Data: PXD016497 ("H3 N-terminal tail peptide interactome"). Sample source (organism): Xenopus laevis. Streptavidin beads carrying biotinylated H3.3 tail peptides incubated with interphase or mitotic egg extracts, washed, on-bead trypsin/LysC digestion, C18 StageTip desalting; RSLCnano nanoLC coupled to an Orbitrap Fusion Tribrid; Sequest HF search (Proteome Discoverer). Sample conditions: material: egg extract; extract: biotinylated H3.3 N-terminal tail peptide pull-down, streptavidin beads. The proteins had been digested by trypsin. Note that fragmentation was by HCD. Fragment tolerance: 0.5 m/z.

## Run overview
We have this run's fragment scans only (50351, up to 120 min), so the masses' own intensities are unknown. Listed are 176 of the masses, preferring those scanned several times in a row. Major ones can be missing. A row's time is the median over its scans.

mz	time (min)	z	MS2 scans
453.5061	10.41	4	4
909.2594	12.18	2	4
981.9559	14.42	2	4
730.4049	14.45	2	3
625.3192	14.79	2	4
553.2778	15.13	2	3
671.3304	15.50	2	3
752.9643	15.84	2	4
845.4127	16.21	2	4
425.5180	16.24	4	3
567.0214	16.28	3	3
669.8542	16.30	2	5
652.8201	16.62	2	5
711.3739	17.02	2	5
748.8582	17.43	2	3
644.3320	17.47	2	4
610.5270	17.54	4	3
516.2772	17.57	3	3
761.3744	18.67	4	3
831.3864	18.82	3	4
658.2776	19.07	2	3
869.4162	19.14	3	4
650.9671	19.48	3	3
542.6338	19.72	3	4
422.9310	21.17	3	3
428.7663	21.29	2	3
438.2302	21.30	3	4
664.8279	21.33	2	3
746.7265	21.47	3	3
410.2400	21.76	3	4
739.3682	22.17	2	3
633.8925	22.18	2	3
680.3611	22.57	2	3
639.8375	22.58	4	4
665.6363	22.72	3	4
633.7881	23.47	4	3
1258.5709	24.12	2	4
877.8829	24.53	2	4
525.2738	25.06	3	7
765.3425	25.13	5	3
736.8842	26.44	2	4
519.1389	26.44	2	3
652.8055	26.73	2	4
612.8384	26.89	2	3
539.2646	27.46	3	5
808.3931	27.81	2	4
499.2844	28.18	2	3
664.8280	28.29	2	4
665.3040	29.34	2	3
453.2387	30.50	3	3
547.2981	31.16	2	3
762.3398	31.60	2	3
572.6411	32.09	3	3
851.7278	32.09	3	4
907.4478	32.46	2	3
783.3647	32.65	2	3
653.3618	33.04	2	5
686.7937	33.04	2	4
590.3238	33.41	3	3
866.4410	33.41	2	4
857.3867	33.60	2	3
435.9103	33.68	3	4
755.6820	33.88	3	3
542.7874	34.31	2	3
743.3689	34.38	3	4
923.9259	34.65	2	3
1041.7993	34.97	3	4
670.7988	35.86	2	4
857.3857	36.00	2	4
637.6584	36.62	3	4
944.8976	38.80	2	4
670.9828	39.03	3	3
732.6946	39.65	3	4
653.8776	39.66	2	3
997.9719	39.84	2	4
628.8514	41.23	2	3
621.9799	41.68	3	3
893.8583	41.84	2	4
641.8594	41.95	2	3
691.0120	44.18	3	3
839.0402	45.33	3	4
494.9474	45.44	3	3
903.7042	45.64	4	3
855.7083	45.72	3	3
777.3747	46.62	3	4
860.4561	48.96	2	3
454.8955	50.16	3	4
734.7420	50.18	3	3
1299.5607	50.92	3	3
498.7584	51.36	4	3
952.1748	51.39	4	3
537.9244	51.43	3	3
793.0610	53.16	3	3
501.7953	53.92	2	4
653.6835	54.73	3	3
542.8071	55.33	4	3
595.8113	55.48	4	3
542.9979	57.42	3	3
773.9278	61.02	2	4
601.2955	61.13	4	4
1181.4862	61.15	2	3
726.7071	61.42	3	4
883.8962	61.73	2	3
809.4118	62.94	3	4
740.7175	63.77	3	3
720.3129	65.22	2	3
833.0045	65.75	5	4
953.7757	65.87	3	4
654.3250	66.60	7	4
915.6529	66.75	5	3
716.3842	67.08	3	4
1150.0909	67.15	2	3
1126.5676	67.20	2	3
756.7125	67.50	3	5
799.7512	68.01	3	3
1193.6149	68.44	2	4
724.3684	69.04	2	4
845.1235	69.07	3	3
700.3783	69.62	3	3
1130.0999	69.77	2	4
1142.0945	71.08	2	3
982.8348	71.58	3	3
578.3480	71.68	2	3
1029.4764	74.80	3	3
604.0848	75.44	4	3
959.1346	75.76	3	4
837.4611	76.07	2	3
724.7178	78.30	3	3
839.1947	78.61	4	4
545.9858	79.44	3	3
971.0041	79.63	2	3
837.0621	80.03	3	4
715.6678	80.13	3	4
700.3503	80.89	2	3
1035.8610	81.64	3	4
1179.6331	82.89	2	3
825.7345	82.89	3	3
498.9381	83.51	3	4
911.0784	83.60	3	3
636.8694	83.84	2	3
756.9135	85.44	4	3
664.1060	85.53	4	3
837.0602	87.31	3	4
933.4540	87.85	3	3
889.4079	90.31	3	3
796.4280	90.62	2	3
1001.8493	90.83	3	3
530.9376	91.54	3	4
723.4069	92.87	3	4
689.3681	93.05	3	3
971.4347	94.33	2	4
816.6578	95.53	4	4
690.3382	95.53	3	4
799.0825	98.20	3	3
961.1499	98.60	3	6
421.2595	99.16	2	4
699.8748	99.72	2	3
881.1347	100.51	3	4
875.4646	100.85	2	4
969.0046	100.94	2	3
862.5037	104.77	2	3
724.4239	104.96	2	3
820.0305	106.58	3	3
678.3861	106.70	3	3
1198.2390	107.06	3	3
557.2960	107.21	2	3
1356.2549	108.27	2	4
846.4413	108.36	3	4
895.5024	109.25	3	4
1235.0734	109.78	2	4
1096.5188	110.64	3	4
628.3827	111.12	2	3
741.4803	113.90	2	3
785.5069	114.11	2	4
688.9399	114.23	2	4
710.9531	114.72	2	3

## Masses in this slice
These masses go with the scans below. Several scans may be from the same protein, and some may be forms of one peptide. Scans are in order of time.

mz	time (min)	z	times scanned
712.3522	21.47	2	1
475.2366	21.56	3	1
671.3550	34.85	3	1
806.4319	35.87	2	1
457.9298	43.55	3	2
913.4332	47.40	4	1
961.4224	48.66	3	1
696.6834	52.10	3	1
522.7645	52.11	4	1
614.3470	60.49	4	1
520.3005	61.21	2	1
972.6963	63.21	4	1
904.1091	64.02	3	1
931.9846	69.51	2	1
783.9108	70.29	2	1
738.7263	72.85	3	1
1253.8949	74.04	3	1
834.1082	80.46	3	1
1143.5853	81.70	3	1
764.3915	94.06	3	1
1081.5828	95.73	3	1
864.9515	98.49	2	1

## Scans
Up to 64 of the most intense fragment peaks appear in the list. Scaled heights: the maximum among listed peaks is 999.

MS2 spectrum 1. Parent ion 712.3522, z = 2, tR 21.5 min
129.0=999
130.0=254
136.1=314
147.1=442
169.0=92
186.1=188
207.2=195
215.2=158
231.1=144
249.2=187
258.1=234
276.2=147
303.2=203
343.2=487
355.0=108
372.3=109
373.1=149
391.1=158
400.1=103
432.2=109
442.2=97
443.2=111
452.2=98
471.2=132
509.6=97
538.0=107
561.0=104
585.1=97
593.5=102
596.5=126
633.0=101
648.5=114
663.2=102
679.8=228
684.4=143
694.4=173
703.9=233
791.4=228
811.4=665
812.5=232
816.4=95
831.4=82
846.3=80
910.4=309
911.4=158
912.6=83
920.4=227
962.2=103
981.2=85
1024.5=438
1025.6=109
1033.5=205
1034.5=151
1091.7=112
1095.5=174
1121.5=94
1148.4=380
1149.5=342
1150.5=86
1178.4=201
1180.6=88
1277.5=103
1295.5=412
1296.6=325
Ranking:
* KFDLEETEEGVK (0.99)
Protein: Eukaryotic translation initiation factor 2 subunit 2 (eif2s2.L, Q6Q4H9)
Identified fragments: {"147.1": "y1", "303.2": "y3", "432.2": "y4", "791.4": "y7", "920.4": "y8", "1033.5": "y9", "1148.4": "y10", "1295.5": "y11", "648.5": "y11^2+", "276.2": "b2", "391.1": "b3", "1121.5": "b9", "1178.4": "b10", "1277.5": "b11", "129.0": "y1-H2O", "258.1": "b2-H2O", "373.1": "b3-H2O", "846.3": "b7-NH3", "1034.5": "y9 M+1", "1149.5": "y10 M+1", "1296.6": "y11 M+1"}

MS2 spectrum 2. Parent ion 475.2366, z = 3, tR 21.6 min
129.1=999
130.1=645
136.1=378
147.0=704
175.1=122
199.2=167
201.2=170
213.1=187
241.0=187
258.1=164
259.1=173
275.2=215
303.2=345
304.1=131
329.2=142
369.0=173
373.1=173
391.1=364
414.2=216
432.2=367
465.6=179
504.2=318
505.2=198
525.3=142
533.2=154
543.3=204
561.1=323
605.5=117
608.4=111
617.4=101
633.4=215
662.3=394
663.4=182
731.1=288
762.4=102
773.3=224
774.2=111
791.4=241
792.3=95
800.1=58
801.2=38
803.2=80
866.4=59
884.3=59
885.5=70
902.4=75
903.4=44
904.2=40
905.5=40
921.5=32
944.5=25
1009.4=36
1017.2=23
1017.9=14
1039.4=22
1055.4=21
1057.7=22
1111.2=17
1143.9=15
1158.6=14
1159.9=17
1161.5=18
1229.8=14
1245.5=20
Same neutral mass as scan 1, at another charge and at about the same time. Recurring here: that scan's b3, y1, y3, y4 and y7.
Ranking:
* KFDLEETEEGVK (0.99)
Protein: Eukaryotic translation initiation factor 2 subunit 2 (eif2s2.L, Q6Q4H9)
Identified fragments: {"147.0": "y1", "303.2": "y3", "432.2": "y4", "662.3": "y6", "791.4": "y7", "391.1": "b3", "504.2": "b4", "633.4": "b5", "762.4": "b6", "129.1": "y1-H2O", "414.2": "y4-H2O", "543.3": "y5-H2O", "773.3": "y7-H2O", "902.4": "y8-H2O", "258.1": "b2-H2O", "259.1": "b2-NH3", "561.1": "y5 or b9^2+", "663.4": "y6 M+1", "774.2": "y7-H2O M+1", "792.3": "y7 M+1"}

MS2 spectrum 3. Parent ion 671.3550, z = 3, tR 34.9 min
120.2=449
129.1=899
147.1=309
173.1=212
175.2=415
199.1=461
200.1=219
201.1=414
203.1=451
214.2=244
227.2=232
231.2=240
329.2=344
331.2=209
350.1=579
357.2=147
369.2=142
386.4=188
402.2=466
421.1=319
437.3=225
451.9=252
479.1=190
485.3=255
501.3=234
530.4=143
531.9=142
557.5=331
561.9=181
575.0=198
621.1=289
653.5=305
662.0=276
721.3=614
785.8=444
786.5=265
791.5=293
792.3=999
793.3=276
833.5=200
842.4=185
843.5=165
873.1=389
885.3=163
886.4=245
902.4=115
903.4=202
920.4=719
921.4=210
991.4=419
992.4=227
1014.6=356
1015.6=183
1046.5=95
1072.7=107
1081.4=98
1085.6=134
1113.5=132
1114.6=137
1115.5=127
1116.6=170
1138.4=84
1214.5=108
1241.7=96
Ranking:
* AEQISNGAQVQDLQNKLR (0.99)
Protein: Ribosome receptor lysine/proline rich domain-containing protein (XELAEV_18039843mg, A0A974C8H9)
Identified fragments: {"175.2": "y1", "530.4": "y4", "886.4": "y7", "1014.6": "y8", "1113.5": "y9", "557.5": "y9^2+", "785.8": "y14^2+", "842.4": "y15^2+", "201.1": "b2", "329.2": "b3", "173.1": "a2", "501.3": "a5", "386.4": "y6^2+ or b8^2+", "621.1": "b12^2+ or y10^2+", "1241.7": "y10 or b12", "1015.6": "y8 M+1"}

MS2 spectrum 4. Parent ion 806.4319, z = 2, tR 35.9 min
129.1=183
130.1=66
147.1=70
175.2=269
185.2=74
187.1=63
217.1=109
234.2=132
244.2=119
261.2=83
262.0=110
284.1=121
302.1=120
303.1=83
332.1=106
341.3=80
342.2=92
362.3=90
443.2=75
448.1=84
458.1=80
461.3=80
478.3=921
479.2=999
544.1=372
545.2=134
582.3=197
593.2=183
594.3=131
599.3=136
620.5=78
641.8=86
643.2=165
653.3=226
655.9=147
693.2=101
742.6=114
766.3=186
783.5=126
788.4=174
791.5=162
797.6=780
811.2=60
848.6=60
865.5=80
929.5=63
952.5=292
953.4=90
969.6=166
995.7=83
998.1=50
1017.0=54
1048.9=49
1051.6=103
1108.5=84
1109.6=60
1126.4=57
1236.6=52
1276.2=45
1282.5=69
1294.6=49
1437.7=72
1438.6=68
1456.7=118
Ranking:
* [Acetyl]-ASTGQGVSVLAPNGRR (0.90)
Protein: UBX domain-containing protein (XELAEV_18046471mg, A0A974BTC9)
Identified fragments: {"175.2": "y1", "599.3": "y5", "783.5": "y7", "969.6": "y9", "655.9": "y13^2+", "302.1": "b3", "544.1": "b6", "643.2": "b7", "1437.7": "b15", "582.3": "y5-NH3", "653.3": "y6-NH3", "865.5": "y8-NH3", "952.5": "y9-NH3", "1051.6": "y10-NH3", "1236.6": "y12-NH3", "284.1": "b3-H2O", "341.3": "b4-H2O", "342.2": "b4-NH3", "797.6": "precursor-H2O^2+", "545.2": "b6 M+1", "953.4": "y9-NH3 M+1", "1438.6": "b15 M+1"}

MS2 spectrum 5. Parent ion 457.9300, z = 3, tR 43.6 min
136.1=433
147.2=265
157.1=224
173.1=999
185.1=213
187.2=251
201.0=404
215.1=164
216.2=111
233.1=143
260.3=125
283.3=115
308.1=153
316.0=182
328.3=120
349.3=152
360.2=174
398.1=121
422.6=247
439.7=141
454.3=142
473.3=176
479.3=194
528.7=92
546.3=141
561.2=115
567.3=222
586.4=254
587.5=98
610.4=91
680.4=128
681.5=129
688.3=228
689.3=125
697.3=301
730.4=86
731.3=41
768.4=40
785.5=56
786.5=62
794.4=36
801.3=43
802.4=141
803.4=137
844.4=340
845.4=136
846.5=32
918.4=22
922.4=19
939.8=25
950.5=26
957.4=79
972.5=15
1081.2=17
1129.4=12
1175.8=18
Ranking:
* SLDVIFSHIKGR (0.99)
Protein: Kinesin-like protein (XB5953084.L, A0A8J0VK45)
Identified fragments: {"360.2": "y3", "473.3": "y4", "610.4": "y5", "697.3": "y6", "349.3": "y6^2+", "233.1": "y6^3+", "844.4": "y7", "422.6": "y7^2+", "957.4": "y8", "479.3": "y8^2+", "528.7": "y9^2+", "586.4": "y10^2+", "201.0": "b2", "316.0": "b3", "157.1": "y1-H2O", "215.1": "y2-NH3", "173.1": "a2", "845.4": "y7 M+1"}

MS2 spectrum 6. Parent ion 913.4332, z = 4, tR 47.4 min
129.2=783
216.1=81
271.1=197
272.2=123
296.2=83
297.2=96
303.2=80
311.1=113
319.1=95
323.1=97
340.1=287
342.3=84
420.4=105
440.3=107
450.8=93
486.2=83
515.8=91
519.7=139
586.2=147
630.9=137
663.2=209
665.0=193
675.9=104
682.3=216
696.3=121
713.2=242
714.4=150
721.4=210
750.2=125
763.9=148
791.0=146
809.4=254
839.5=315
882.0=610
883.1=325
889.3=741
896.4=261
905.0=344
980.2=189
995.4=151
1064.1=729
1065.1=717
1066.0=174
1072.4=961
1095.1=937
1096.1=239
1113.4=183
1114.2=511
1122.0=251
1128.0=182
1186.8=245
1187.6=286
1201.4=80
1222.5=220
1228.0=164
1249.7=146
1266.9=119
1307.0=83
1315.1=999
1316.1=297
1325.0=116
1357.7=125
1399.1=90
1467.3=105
Ranking:
* AAKS[Phospho]PGESSKPSAFVGGGYRLGAAPEEESAYVTGSR (0.80)
Protein: NSFL1 cofactor p47 (nsfl1c.L, Q7ZYT4), if the peptide is right
Identified fragments: {"319.1": "y3", "420.4": "y4", "682.3": "y6", "1064.1": "y21^2+", "1113.4": "y22^2+", "1187.6": "y23^2+", "1222.5": "y24^2+", "1315.1": "y26^2+", "271.1": "b3", "721.4": "b7", "713.2": "b14^2+", "1095.1": "y33-H3PO4^3+", "340.1": "b4-H3PO4", "839.5": "b18-H2O^2+", "995.4": "a10", "889.3": "precursor-H3PO4^4+"}

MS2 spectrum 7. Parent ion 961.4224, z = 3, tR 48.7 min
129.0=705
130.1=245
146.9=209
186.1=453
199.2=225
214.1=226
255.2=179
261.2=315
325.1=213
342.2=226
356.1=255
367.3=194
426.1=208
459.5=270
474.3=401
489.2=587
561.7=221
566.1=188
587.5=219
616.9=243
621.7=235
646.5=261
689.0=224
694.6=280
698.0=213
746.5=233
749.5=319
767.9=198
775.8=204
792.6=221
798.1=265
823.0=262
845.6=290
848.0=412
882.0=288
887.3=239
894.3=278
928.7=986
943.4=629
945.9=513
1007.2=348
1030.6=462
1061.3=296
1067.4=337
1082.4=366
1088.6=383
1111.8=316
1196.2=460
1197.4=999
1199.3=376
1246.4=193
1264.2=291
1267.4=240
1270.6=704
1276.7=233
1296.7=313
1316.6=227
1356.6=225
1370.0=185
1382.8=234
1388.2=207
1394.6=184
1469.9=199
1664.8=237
Ranking:
* NVKFPEEEDPLDKEEGFEEEDDNK isolated at M+1 (0.90)
Protein: Eukaryotic translation initiation factor 2 subunit 2 (eif2s2.L, Q6Q4H9)
Identified fragments: {"146.9": "y1", "261.2": "y2", "749.5": "y6", "1082.4": "y9", "1197.4": "y20^2+", "1270.6": "y21^2+", "214.1": "b2", "342.2": "b3", "489.2": "b4", "1088.6": "b9", "928.7": "b16^2+", "1067.4": "b18^2+", "1196.2": "b20^2+", "129.0": "y1-H2O", "325.1": "b3-NH3", "186.1": "a2", "792.6": "y13^2+ or y20-H2O^3+"}

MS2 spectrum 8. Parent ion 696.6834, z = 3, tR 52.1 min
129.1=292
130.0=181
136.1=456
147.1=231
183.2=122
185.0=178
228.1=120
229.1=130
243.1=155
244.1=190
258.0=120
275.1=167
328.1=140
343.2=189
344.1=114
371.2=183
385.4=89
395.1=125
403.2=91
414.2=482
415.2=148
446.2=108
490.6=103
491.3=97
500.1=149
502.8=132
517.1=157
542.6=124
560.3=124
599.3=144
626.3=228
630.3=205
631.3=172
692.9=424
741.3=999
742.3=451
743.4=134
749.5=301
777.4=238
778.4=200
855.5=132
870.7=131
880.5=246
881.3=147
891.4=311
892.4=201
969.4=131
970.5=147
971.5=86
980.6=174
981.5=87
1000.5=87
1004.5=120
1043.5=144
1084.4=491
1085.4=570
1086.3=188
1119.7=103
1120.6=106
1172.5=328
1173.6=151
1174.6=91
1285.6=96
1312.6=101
Ranking:
* RADAPDDLDDLNFLNQKK (0.99)
Protein: Eukaryotic translation initiation factor 2 subunit 2 (eif2s2.L, Q6Q4H9)
Identified fragments: {"147.1": "y1", "275.1": "y2", "403.2": "y3", "517.1": "y4", "630.3": "y5", "777.4": "y6", "891.4": "y7", "446.2": "y7^2+", "1004.5": "y8", "502.8": "y8^2+", "1119.7": "y9", "560.3": "y9^2+", "228.1": "b2", "343.2": "b3", "414.2": "b4", "626.3": "b6", "741.3": "b7", "371.2": "b7^2+", "969.4": "b9", "1084.4": "b10", "542.6": "b10^2+", "599.3": "b11^2+", "129.1": "a1 or y1-H2O", "415.2": "b4 M+1", "742.3": "b7 M+1", "892.4": "y7 M+1"}

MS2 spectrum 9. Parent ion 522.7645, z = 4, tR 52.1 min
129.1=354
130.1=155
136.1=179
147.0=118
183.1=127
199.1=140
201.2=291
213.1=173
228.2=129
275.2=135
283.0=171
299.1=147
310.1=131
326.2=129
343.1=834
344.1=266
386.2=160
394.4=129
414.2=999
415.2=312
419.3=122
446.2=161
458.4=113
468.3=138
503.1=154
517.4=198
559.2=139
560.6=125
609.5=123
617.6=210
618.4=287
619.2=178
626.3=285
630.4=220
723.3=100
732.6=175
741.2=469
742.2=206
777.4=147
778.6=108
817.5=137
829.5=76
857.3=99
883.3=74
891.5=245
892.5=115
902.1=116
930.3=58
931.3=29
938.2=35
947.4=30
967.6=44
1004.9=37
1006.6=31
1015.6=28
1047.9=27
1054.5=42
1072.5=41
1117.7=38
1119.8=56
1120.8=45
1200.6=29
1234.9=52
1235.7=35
The same neutral mass as scan 8, at another charge and at about the same time. Recurring here: scan 8's b7, y1, y2, y4, y5, y7, y7^2+ and y9^2+.
Ranking:
* RADAPDDLDDLNFLNQKK (0.99)
Protein: Eukaryotic translation initiation factor 2 subunit 2 (eif2s2.L, Q6Q4H9)
Identified fragments: {"147.0": "y1", "275.2": "y2", "517.4": "y4", "630.4": "y5", "891.5": "y7", "446.2": "y7^2+", "560.6": "y9^2+", "559.2": "y14^3+", "228.2": "b2", "343.1": "b3", "414.2": "b4", "626.3": "b6", "741.2": "b7", "723.3": "b7-H2O", "129.1": "a1 or y1-H2O", "386.2": "y3-NH3 or a4", "777.4": "y6 or b14-H2O^2+", "415.2": "b4 M+1", "742.2": "b7 M+1", "892.5": "y7 M+1"}

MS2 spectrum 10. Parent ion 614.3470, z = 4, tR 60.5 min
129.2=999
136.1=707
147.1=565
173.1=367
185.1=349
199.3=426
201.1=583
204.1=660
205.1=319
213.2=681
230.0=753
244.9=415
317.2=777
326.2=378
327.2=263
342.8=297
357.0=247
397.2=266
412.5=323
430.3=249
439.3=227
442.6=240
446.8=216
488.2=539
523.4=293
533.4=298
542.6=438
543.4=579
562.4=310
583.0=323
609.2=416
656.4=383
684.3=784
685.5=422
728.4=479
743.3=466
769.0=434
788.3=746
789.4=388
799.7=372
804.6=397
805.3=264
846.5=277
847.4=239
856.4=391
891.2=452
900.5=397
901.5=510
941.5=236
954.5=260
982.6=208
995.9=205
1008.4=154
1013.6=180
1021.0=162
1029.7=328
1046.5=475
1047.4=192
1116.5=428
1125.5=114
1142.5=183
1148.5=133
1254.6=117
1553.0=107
Ranking:
* TQTVGDRLKEAGNINNSLLILGK (0.99)
Protein: Kinesin-like protein (XB5953084.L, A0A8J0VK45)
Identified fragments: {"147.1": "y1", "204.1": "y2", "317.2": "y3", "430.3": "y4", "543.4": "y5", "656.4": "y6", "728.4": "y14^2+", "230.0": "b2", "799.7": "b15^2+", "533.4": "b15^3+", "856.4": "b16^2+", "954.5": "y9-NH3"}

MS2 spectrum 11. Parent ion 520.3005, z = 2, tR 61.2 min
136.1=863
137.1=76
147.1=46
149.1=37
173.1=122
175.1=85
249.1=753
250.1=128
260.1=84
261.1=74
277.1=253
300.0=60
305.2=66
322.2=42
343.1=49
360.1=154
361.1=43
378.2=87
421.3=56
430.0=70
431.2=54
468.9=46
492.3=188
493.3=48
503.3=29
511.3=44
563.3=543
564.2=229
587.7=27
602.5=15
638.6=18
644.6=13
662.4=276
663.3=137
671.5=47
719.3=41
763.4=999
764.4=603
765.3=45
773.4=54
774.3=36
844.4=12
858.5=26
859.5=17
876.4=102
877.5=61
Ranking:
* YLTVAAVFR (0.98)
Protein: Tubulin beta chain (tubb, Q91575)
Identified fragments: {"175.1": "y1", "322.2": "y2", "421.3": "y3", "492.3": "y4", "563.3": "y5", "662.4": "y6", "763.4": "y7", "876.4": "y8", "277.1": "b2", "378.2": "b3", "305.2": "y2-NH3", "858.5": "y8-H2O", "260.1": "b2-NH3", "360.1": "b3-H2O", "249.1": "a2", "511.3": "precursor-H2O^2+", "493.3": "y4 M+1", "564.2": "y5 M+1", "663.3": "y6 M+1", "764.4": "y7 M+1", "877.5": "y8 M+1"}

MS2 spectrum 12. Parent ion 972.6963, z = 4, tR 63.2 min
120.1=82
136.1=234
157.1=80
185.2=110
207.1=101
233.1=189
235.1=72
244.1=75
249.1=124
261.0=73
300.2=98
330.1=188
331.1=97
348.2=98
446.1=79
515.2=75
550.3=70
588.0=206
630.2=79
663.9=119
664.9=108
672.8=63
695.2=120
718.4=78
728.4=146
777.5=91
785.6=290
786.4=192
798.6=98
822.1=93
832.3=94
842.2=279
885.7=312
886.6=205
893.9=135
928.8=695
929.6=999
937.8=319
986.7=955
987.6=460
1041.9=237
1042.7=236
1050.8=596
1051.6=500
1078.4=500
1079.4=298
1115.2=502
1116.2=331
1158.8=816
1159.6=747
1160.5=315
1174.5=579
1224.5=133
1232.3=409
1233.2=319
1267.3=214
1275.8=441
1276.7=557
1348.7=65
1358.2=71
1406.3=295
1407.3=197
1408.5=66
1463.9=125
Ranking:
* IADSQDDSMDPYSFSEQDSSLNENLSQSLRPQRK (0.99)
Protein: Maternal DNA replication licensing factor mcm3 (mmcm3, P49739)
Identified fragments: {"550.3": "y9^2+", "663.9": "y11^2+", "785.6": "y13^2+", "842.2": "y14^2+", "885.7": "y15^2+", "986.7": "y17^2+", "1050.8": "y18^2+", "1115.2": "y19^2+", "1158.8": "y20^2+", "1232.3": "y21^2+", "822.1": "y21^3+", "1275.8": "y22^2+", "937.8": "y24^3+", "185.2": "b2", "300.2": "b3", "515.2": "b5", "630.2": "b6", "832.3": "b8", "1078.4": "b10", "157.1": "a2", "728.4": "b7-NH3 or y12^2+", "120.1": "Imm-F", "136.1": "Imm-Y", "1079.4": "b10 M+1"}

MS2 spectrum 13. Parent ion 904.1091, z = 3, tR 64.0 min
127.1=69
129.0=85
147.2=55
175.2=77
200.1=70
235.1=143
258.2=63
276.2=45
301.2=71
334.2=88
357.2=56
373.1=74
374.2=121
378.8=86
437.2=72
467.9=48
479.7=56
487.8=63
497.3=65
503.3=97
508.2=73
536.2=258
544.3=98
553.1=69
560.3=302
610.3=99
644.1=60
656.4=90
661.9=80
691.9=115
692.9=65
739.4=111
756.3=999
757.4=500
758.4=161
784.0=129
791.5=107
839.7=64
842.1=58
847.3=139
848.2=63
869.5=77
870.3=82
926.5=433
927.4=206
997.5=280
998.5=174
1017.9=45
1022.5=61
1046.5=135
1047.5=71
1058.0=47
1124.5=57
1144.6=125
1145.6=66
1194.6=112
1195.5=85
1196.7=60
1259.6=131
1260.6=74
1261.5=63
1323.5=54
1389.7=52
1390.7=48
Ranking:
* AMPHVPSASGSTAQEDFAGLPVGENLK (0.99)
Protein: UBX domain-containing protein (XELAEV_18046471mg, A0A974BTC9)
Identified fragments: {"147.2": "y1", "374.2": "y3", "503.3": "y4", "560.3": "y5", "756.3": "y7", "378.8": "y7^2+", "869.5": "y8", "926.5": "y9", "997.5": "y10", "1144.6": "y11", "1259.6": "y12", "437.2": "b4", "536.2": "b5", "1022.5": "b11", "1194.6": "b13", "661.9": "b14^2+", "784.0": "b16^2+", "129.0": "y1-H2O", "357.2": "y3-NH3", "739.4": "y7-NH3", "175.2": "a2", "508.2": "a5", "757.4": "y7 M+1", "927.4": "y9 M+1", "998.5": "y10 M+1", "1145.6": "y11 M+1", "1195.5": "b13 M+1", "1260.6": "y12 M+1"}

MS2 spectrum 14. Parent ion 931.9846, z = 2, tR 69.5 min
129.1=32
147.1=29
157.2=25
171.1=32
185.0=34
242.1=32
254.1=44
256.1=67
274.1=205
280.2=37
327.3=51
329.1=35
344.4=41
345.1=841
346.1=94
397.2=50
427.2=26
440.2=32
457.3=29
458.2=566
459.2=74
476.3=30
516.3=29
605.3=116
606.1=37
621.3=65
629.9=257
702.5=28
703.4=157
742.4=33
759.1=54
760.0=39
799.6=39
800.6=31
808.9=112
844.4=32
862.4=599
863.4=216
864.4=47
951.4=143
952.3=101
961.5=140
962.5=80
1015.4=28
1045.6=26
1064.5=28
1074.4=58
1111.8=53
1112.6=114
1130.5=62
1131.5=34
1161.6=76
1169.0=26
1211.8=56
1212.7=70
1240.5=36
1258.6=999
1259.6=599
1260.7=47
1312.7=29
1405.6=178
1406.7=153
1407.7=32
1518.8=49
Ranking:
* [Acetyl]-SSGALFPSLVPGSRGSSSK (0.99)
Protein: Proteasomal ubiquitin receptor ADRM1-A (adrm1-a, Q6GN67) (or a close relative)
Identified fragments: {"147.1": "y1", "621.3": "y6", "862.4": "y9", "961.5": "y10", "1074.4": "y11", "1161.6": "y12", "1258.6": "y13", "629.9": "y13^2+", "1405.6": "y14", "703.4": "y14^2+", "1518.8": "y15", "274.1": "b3", "345.1": "b4", "458.2": "b5", "605.3": "b6", "129.1": "y1-H2O", "844.4": "y9-H2O", "256.1": "b3-H2O", "440.2": "b5-H2O", "459.2": "b5 M+1", "606.1": "b6 M+1", "863.4": "y9 M+1", "962.5": "y10 M+1", "1259.6": "y13 M+1", "1406.7": "y14 M+1"}

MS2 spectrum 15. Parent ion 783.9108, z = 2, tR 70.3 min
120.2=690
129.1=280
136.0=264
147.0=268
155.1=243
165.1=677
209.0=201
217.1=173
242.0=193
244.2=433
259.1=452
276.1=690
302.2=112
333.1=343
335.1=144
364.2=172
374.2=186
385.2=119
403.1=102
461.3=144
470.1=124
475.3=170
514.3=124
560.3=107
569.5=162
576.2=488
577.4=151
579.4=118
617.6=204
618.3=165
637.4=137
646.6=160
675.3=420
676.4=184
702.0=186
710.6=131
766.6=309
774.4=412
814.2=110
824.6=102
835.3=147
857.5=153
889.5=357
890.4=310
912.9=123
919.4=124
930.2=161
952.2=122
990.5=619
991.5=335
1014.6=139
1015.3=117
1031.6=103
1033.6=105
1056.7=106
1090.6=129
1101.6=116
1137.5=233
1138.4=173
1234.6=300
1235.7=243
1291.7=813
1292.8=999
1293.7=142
Ranking:
* FQGPFTDVVTTNLK (0.99)
Protein: MSP domain-containing protein (XELAEV_18046282mg, A0A974BT28)
Identified fragments: {"147.0": "y1", "374.2": "y3", "475.3": "y4", "576.2": "y5", "675.3": "y6", "774.4": "y7", "889.5": "y8", "990.5": "y9", "1137.5": "y10", "569.5": "y10^2+", "1234.6": "y11", "1291.7": "y12", "646.6": "y12^2+", "710.6": "y13^2+", "276.1": "b2", "333.1": "b3", "129.1": "y1-H2O", "259.1": "b2-NH3", "560.3": "b5-NH3 or y10-H2O^2+", "577.4": "y5 M+1", "676.4": "y6 M+1", "1138.4": "y10 M+1", "1235.7": "y11 M+1"}

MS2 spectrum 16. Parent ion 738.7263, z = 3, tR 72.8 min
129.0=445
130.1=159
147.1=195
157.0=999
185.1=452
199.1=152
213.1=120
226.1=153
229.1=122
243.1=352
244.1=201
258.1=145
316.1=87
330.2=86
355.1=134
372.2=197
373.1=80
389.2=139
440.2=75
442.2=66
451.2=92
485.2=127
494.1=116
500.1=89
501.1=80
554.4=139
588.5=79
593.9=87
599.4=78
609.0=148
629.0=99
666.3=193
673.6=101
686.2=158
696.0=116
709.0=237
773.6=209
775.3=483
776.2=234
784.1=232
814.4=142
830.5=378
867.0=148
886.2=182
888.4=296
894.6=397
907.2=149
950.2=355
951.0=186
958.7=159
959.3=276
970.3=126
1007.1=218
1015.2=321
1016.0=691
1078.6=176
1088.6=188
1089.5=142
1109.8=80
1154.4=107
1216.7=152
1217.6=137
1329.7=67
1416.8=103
Ranking:
* ALNQEIESLKEALGNSQLEK (0.99)
Protein: Ribosome receptor lysine/proline rich domain-containing protein (XELAEV_18039843mg, A0A974C8H9)
Identified fragments: {"147.1": "y1", "389.2": "y3", "775.3": "y7", "888.4": "y8", "959.3": "y9", "1088.6": "y10", "1216.7": "y11", "609.0": "y11^2+", "1329.7": "y12", "1416.8": "y13", "709.0": "y13^2+", "773.6": "y14^2+", "894.6": "y16^2+", "958.7": "y17^2+", "1015.2": "y18^2+", "185.1": "b2", "129.0": "y1-H2O", "258.1": "y2-H2O", "372.2": "y3-NH3", "157.0": "a2", "776.2": "y7 M+1", "1089.5": "y10 M+1", "1217.6": "y11 M+1"}

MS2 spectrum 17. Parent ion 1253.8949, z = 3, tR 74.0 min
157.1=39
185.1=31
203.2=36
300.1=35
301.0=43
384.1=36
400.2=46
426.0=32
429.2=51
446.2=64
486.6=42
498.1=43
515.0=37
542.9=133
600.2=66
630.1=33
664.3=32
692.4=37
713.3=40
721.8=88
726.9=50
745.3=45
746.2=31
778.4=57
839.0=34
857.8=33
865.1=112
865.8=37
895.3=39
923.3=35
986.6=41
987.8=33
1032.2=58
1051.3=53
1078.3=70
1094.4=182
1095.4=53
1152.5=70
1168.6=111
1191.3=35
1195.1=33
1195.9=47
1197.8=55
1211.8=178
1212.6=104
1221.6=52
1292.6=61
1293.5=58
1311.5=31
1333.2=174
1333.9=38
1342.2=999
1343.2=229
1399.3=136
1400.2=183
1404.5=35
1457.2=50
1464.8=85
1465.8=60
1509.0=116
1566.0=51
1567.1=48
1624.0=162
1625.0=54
Relative to scan 12, the neutral mass is about 128.09 Da lighter. Shared peaks include scan 12's b2, b3, b6 and b10. Moved by the same mass, divided by the ion's charge: that scan's y13^2+ to 721.8 (y12^2+ here), y18^2+ to 986.6 (y17^2+ here), y22^2+ to 1211.8 (y21^2+ here).
Ranking:
* IADSQDDSMDPYSFSEQDSSLNENLSQSLRPQR (0.99)
Protein: Maternal DNA replication licensing factor mcm3 (mmcm3, P49739)
Identified fragments: {"400.2": "y3", "542.9": "y9^2+", "664.3": "y11^2+", "721.8": "y12^2+", "865.1": "y15^2+", "986.6": "y17^2+", "1211.8": "y21^2+", "1399.3": "y24^2+", "1464.8": "y25^2+", "1566.0": "y27^2+", "185.1": "b2", "300.1": "b3", "630.1": "b6", "745.3": "b7", "1078.3": "b10", "498.1": "b5-NH3", "1094.4": "y19^2+ or b20-H2O^2+"}

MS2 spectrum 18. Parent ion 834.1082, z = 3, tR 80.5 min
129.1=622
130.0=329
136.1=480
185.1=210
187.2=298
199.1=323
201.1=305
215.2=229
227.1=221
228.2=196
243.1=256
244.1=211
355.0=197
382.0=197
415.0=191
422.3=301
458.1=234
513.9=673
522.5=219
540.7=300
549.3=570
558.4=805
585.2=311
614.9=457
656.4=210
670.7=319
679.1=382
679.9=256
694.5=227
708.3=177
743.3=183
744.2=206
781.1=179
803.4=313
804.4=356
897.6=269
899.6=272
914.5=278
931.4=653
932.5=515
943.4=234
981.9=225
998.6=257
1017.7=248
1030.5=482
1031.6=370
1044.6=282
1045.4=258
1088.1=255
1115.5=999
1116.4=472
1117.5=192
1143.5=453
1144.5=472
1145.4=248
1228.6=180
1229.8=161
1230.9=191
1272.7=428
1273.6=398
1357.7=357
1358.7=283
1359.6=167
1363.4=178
Ranking:
* TIERQDAETALELVQFAYFKK (0.99)
Protein: Maternal DNA replication licensing factor mcm3 (mmcm3, P49739)
Identified fragments: {"422.3": "y3", "585.2": "y4", "656.4": "y5", "803.4": "y6", "931.4": "y7", "1030.5": "y8", "1272.7": "y10", "215.2": "b2", "743.3": "b6", "943.4": "b8", "1115.5": "b10", "558.4": "b10^2+", "1228.6": "b11", "614.9": "b11^2+", "1357.7": "b12", "679.1": "b12^2+", "129.1": "y1-H2O", "549.3": "b10-H2O^2+", "187.2": "a2", "1143.5": "y9 or y19^2+", "136.1": "Imm-Y", "1031.6": "y8 M+1", "1116.4": "b10 M+1", "1229.8": "b11 M+1", "1273.6": "y10 M+1", "1358.7": "b12 M+1"}

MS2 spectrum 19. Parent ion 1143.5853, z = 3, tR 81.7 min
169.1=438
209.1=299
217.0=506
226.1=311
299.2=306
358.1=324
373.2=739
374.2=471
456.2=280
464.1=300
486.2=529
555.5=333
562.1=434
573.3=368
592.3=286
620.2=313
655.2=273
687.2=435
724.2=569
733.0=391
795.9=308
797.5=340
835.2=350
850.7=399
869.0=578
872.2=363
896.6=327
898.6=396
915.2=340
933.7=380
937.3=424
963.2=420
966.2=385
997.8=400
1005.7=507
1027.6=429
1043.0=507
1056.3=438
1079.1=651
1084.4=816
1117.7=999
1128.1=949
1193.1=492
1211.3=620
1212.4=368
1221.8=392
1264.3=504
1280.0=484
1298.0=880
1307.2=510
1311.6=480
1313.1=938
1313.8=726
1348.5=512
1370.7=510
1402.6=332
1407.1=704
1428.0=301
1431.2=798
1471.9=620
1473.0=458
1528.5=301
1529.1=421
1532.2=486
Ranking:
* IMQLMDAGQGESLQVQDLVKQNEALNAQVQK isolated at M+2 (0.75)
Protein: Ribosome receptor lysine/proline rich domain-containing protein (XELAEV_18039843mg, A0A974C8H9), if the peptide is right
Identified fragments: {"573.3": "y5", "687.2": "y6", "1370.7": "y12", "963.2": "y17^2+", "1313.1": "y24^2+", "1348.5": "y25^2+", "373.2": "b3", "486.2": "b4", "1428.0": "b26^2+", "217.0": "a2"}

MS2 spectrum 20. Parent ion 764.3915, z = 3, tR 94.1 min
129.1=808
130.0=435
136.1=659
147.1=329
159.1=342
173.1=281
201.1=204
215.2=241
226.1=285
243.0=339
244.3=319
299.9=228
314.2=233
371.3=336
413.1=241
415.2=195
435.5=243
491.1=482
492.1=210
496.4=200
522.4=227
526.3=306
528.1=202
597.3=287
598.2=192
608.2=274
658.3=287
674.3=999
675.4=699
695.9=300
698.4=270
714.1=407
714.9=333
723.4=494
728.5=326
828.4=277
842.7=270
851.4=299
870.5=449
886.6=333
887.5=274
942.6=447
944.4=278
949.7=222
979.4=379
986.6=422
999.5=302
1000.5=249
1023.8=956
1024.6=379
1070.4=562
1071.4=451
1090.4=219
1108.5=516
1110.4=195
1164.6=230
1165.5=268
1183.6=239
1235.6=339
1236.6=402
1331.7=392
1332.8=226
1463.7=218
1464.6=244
Ranking:
* KTPMSIVLEALEQQDENFAK (0.99)
Protein: PRA1 family protein (arl6ip5.S, Q3B8F4)
Identified fragments: {"147.1": "y1", "608.2": "y5", "723.4": "y6", "851.4": "y7", "979.4": "y8", "1108.5": "y9", "658.3": "b6", "870.5": "b8", "999.5": "b9", "1070.4": "b10", "1183.6": "b11", "842.7": "b15^2+", "129.1": "y1-H2O", "201.1": "y2-NH3", "1090.4": "y9-H2O", "528.1": "b5-NH3", "1071.4": "b10 M+1"}

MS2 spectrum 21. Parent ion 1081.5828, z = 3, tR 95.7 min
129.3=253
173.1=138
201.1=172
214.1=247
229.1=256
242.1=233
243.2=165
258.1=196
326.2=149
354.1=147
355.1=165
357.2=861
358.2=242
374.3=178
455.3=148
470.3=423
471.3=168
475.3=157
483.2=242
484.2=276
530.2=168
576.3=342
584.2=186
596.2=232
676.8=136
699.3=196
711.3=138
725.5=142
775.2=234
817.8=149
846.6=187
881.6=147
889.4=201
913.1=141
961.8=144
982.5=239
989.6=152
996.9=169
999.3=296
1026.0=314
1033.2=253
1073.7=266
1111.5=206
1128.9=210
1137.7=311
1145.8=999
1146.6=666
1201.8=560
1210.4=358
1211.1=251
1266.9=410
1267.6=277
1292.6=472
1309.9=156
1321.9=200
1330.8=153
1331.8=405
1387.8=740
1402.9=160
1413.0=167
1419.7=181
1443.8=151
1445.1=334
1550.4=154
Against scan 15, the neutral mass is about 1675.92 Da heavier. Shared peaks include scan 15's y3, y4, y5, y8 and y10.
Ranking:
* VEQILQLEPQQELKFQGPFTDVVTTNLK (0.99)
Protein: MSP domain-containing protein (XELAEV_18046282mg, A0A974BT28)
Identified fragments: {"374.3": "y3", "475.3": "y4", "576.3": "y5", "889.4": "y8", "1137.7": "y10", "1419.7": "y13", "1033.2": "y18^2+", "1145.8": "y20^2+", "1210.4": "y21^2+", "1266.9": "y22^2+", "1330.8": "y23^2+", "1443.8": "y25^2+", "229.1": "b2", "357.2": "b3", "470.3": "b4", "711.3": "b6", "242.1": "y2-H2O", "1321.9": "y23-H2O^2+", "201.1": "a2", "358.2": "b3 M+1", "471.3": "b4 M+1"}

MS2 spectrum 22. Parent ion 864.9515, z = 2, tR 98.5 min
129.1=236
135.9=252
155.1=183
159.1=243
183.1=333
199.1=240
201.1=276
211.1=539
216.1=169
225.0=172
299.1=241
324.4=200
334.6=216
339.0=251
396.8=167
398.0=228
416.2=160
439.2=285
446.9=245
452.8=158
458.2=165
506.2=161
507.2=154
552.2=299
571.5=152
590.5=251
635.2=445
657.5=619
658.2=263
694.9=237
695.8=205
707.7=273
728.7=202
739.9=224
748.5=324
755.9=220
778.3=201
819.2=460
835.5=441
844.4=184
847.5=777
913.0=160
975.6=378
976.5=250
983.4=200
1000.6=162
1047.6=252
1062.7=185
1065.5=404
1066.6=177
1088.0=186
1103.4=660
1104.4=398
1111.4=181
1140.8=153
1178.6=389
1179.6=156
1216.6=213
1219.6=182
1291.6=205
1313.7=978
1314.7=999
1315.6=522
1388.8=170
Ranking:
* VTGGTPLQQVLEEVCR (0.99)
Protein: UBX domain-containing protein (XELAEV_18046471mg, A0A974BTC9)
Identified fragments: {"506.2": "y4", "635.2": "y5", "748.5": "y6", "847.5": "y7", "975.6": "y8", "1103.4": "y9", "552.2": "y9^2+", "1216.6": "y10", "1313.7": "y11", "657.5": "y11^2+", "201.1": "b2", "416.2": "b5", "183.1": "b2-H2O", "976.5": "y8 M+1", "1104.4": "y9 M+1", "1314.7": "y11 M+1"}

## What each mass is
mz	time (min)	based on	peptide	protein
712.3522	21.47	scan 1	KFDLEETEEGVK	eif2s2.L
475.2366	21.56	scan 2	KFDLEETEEGVK	eif2s2.L
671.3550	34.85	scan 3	AEQISNGAQVQDLQNKLR	Ribosome receptor lysine/proline rich domain-containing protein (A0A974C8H9)
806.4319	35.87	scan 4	[Acetyl]-ASTGQGVSVLAPNGRR	UBX domain-containing protein (A0A974BTC9)
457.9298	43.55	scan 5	SLDVIFSHIKGR	Kinesin-like protein (A0A8J0VK45)
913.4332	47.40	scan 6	AAKS[Phospho]PGESSKPSAFVGGGYRLGAAPEEESAYVTGSR (uncertain)	nsfl1c.L, if the peptide is right
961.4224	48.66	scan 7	NVKFPEEEDPLDKEEGFEEEDDNK isolated at M+1	eif2s2.L
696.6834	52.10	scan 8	RADAPDDLDDLNFLNQKK	eif2s2.L
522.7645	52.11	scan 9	RADAPDDLDDLNFLNQKK	eif2s2.L
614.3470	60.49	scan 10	TQTVGDRLKEAGNINNSLLILGK	Kinesin-like protein (A0A8J0VK45)
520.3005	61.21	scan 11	YLTVAAVFR	tubb
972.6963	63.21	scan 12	IADSQDDSMDPYSFSEQDSSLNENLSQSLRPQRK	mmcm3
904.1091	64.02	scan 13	AMPHVPSASGSTAQEDFAGLPVGENLK	UBX domain-containing protein (A0A974BTC9)
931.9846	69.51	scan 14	[Acetyl]-SSGALFPSLVPGSRGSSSK	adrm1-a (or a close relative)
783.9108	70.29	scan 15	FQGPFTDVVTTNLK	MSP domain-containing protein (A0A974BT28)
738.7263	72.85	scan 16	ALNQEIESLKEALGNSQLEK	Ribosome receptor lysine/proline rich domain-containing protein (A0A974C8H9)
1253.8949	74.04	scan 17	IADSQDDSMDPYSFSEQDSSLNENLSQSLRPQR	mmcm3
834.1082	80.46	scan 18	TIERQDAETALELVQFAYFKK	mmcm3
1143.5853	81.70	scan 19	IMQLMDAGQGESLQVQDLVKQNEALNAQVQK isolated at M+2 (uncertain)	Ribosome receptor lysine/proline rich domain-containing protein (A0A974C8H9), if the peptide is right
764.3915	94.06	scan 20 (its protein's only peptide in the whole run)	KTPMSIVLEALEQQDENFAK	arl6ip5.S (rests on one peptide)
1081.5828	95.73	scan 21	VEQILQLEPQQELKFQGPFTDVVTTNLK	MSP domain-containing protein (A0A974BT28)
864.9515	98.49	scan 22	VTGGTPLQQVLEEVCR	UBX domain-containing protein (A0A974BTC9)

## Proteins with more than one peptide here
- Scans 1, 2, 7, 8 and 9: 3 peptides of Eukaryotic translation initiation factor 2 subunit 2 (eif2s2.L, Q6Q4H9). These scans cover residues 65-82, 89-100 and 131-154 of its 335 residues.
- Scans 3 and 16: 2 peptides of Ribosome receptor lysine/proline rich domain-containing protein (XELAEV_18039843mg, A0A974C8H9). These scans cover residues 814-851 of its 1361 residues. Scan 19 may belong here too.
- Scans 4, 13 and 22: 3 peptides of UBX domain-containing protein (XELAEV_18046471mg, A0A974BTC9). These scans cover residues 2-17, 22-37 and 497-523 of its 559 residues.
- Scans 5 and 10: 2 peptides of Kinesin-like protein (XB5953084.L, A0A8J0VK45). These scans cover residues 190-201 and 405-427 of its 814 residues.
- Scans 12, 17 and 18: 3 peptides of Maternal DNA replication licensing factor mcm3 (mmcm3, P49739). These scans cover residues 636-656 and 694-727 of its 807 residues.
- Scans 15 and 21: 2 peptides of MSP domain-containing protein (XELAEV_18046282mg, A0A974BT28). These scans cover residues 50-77 of its 289 residues.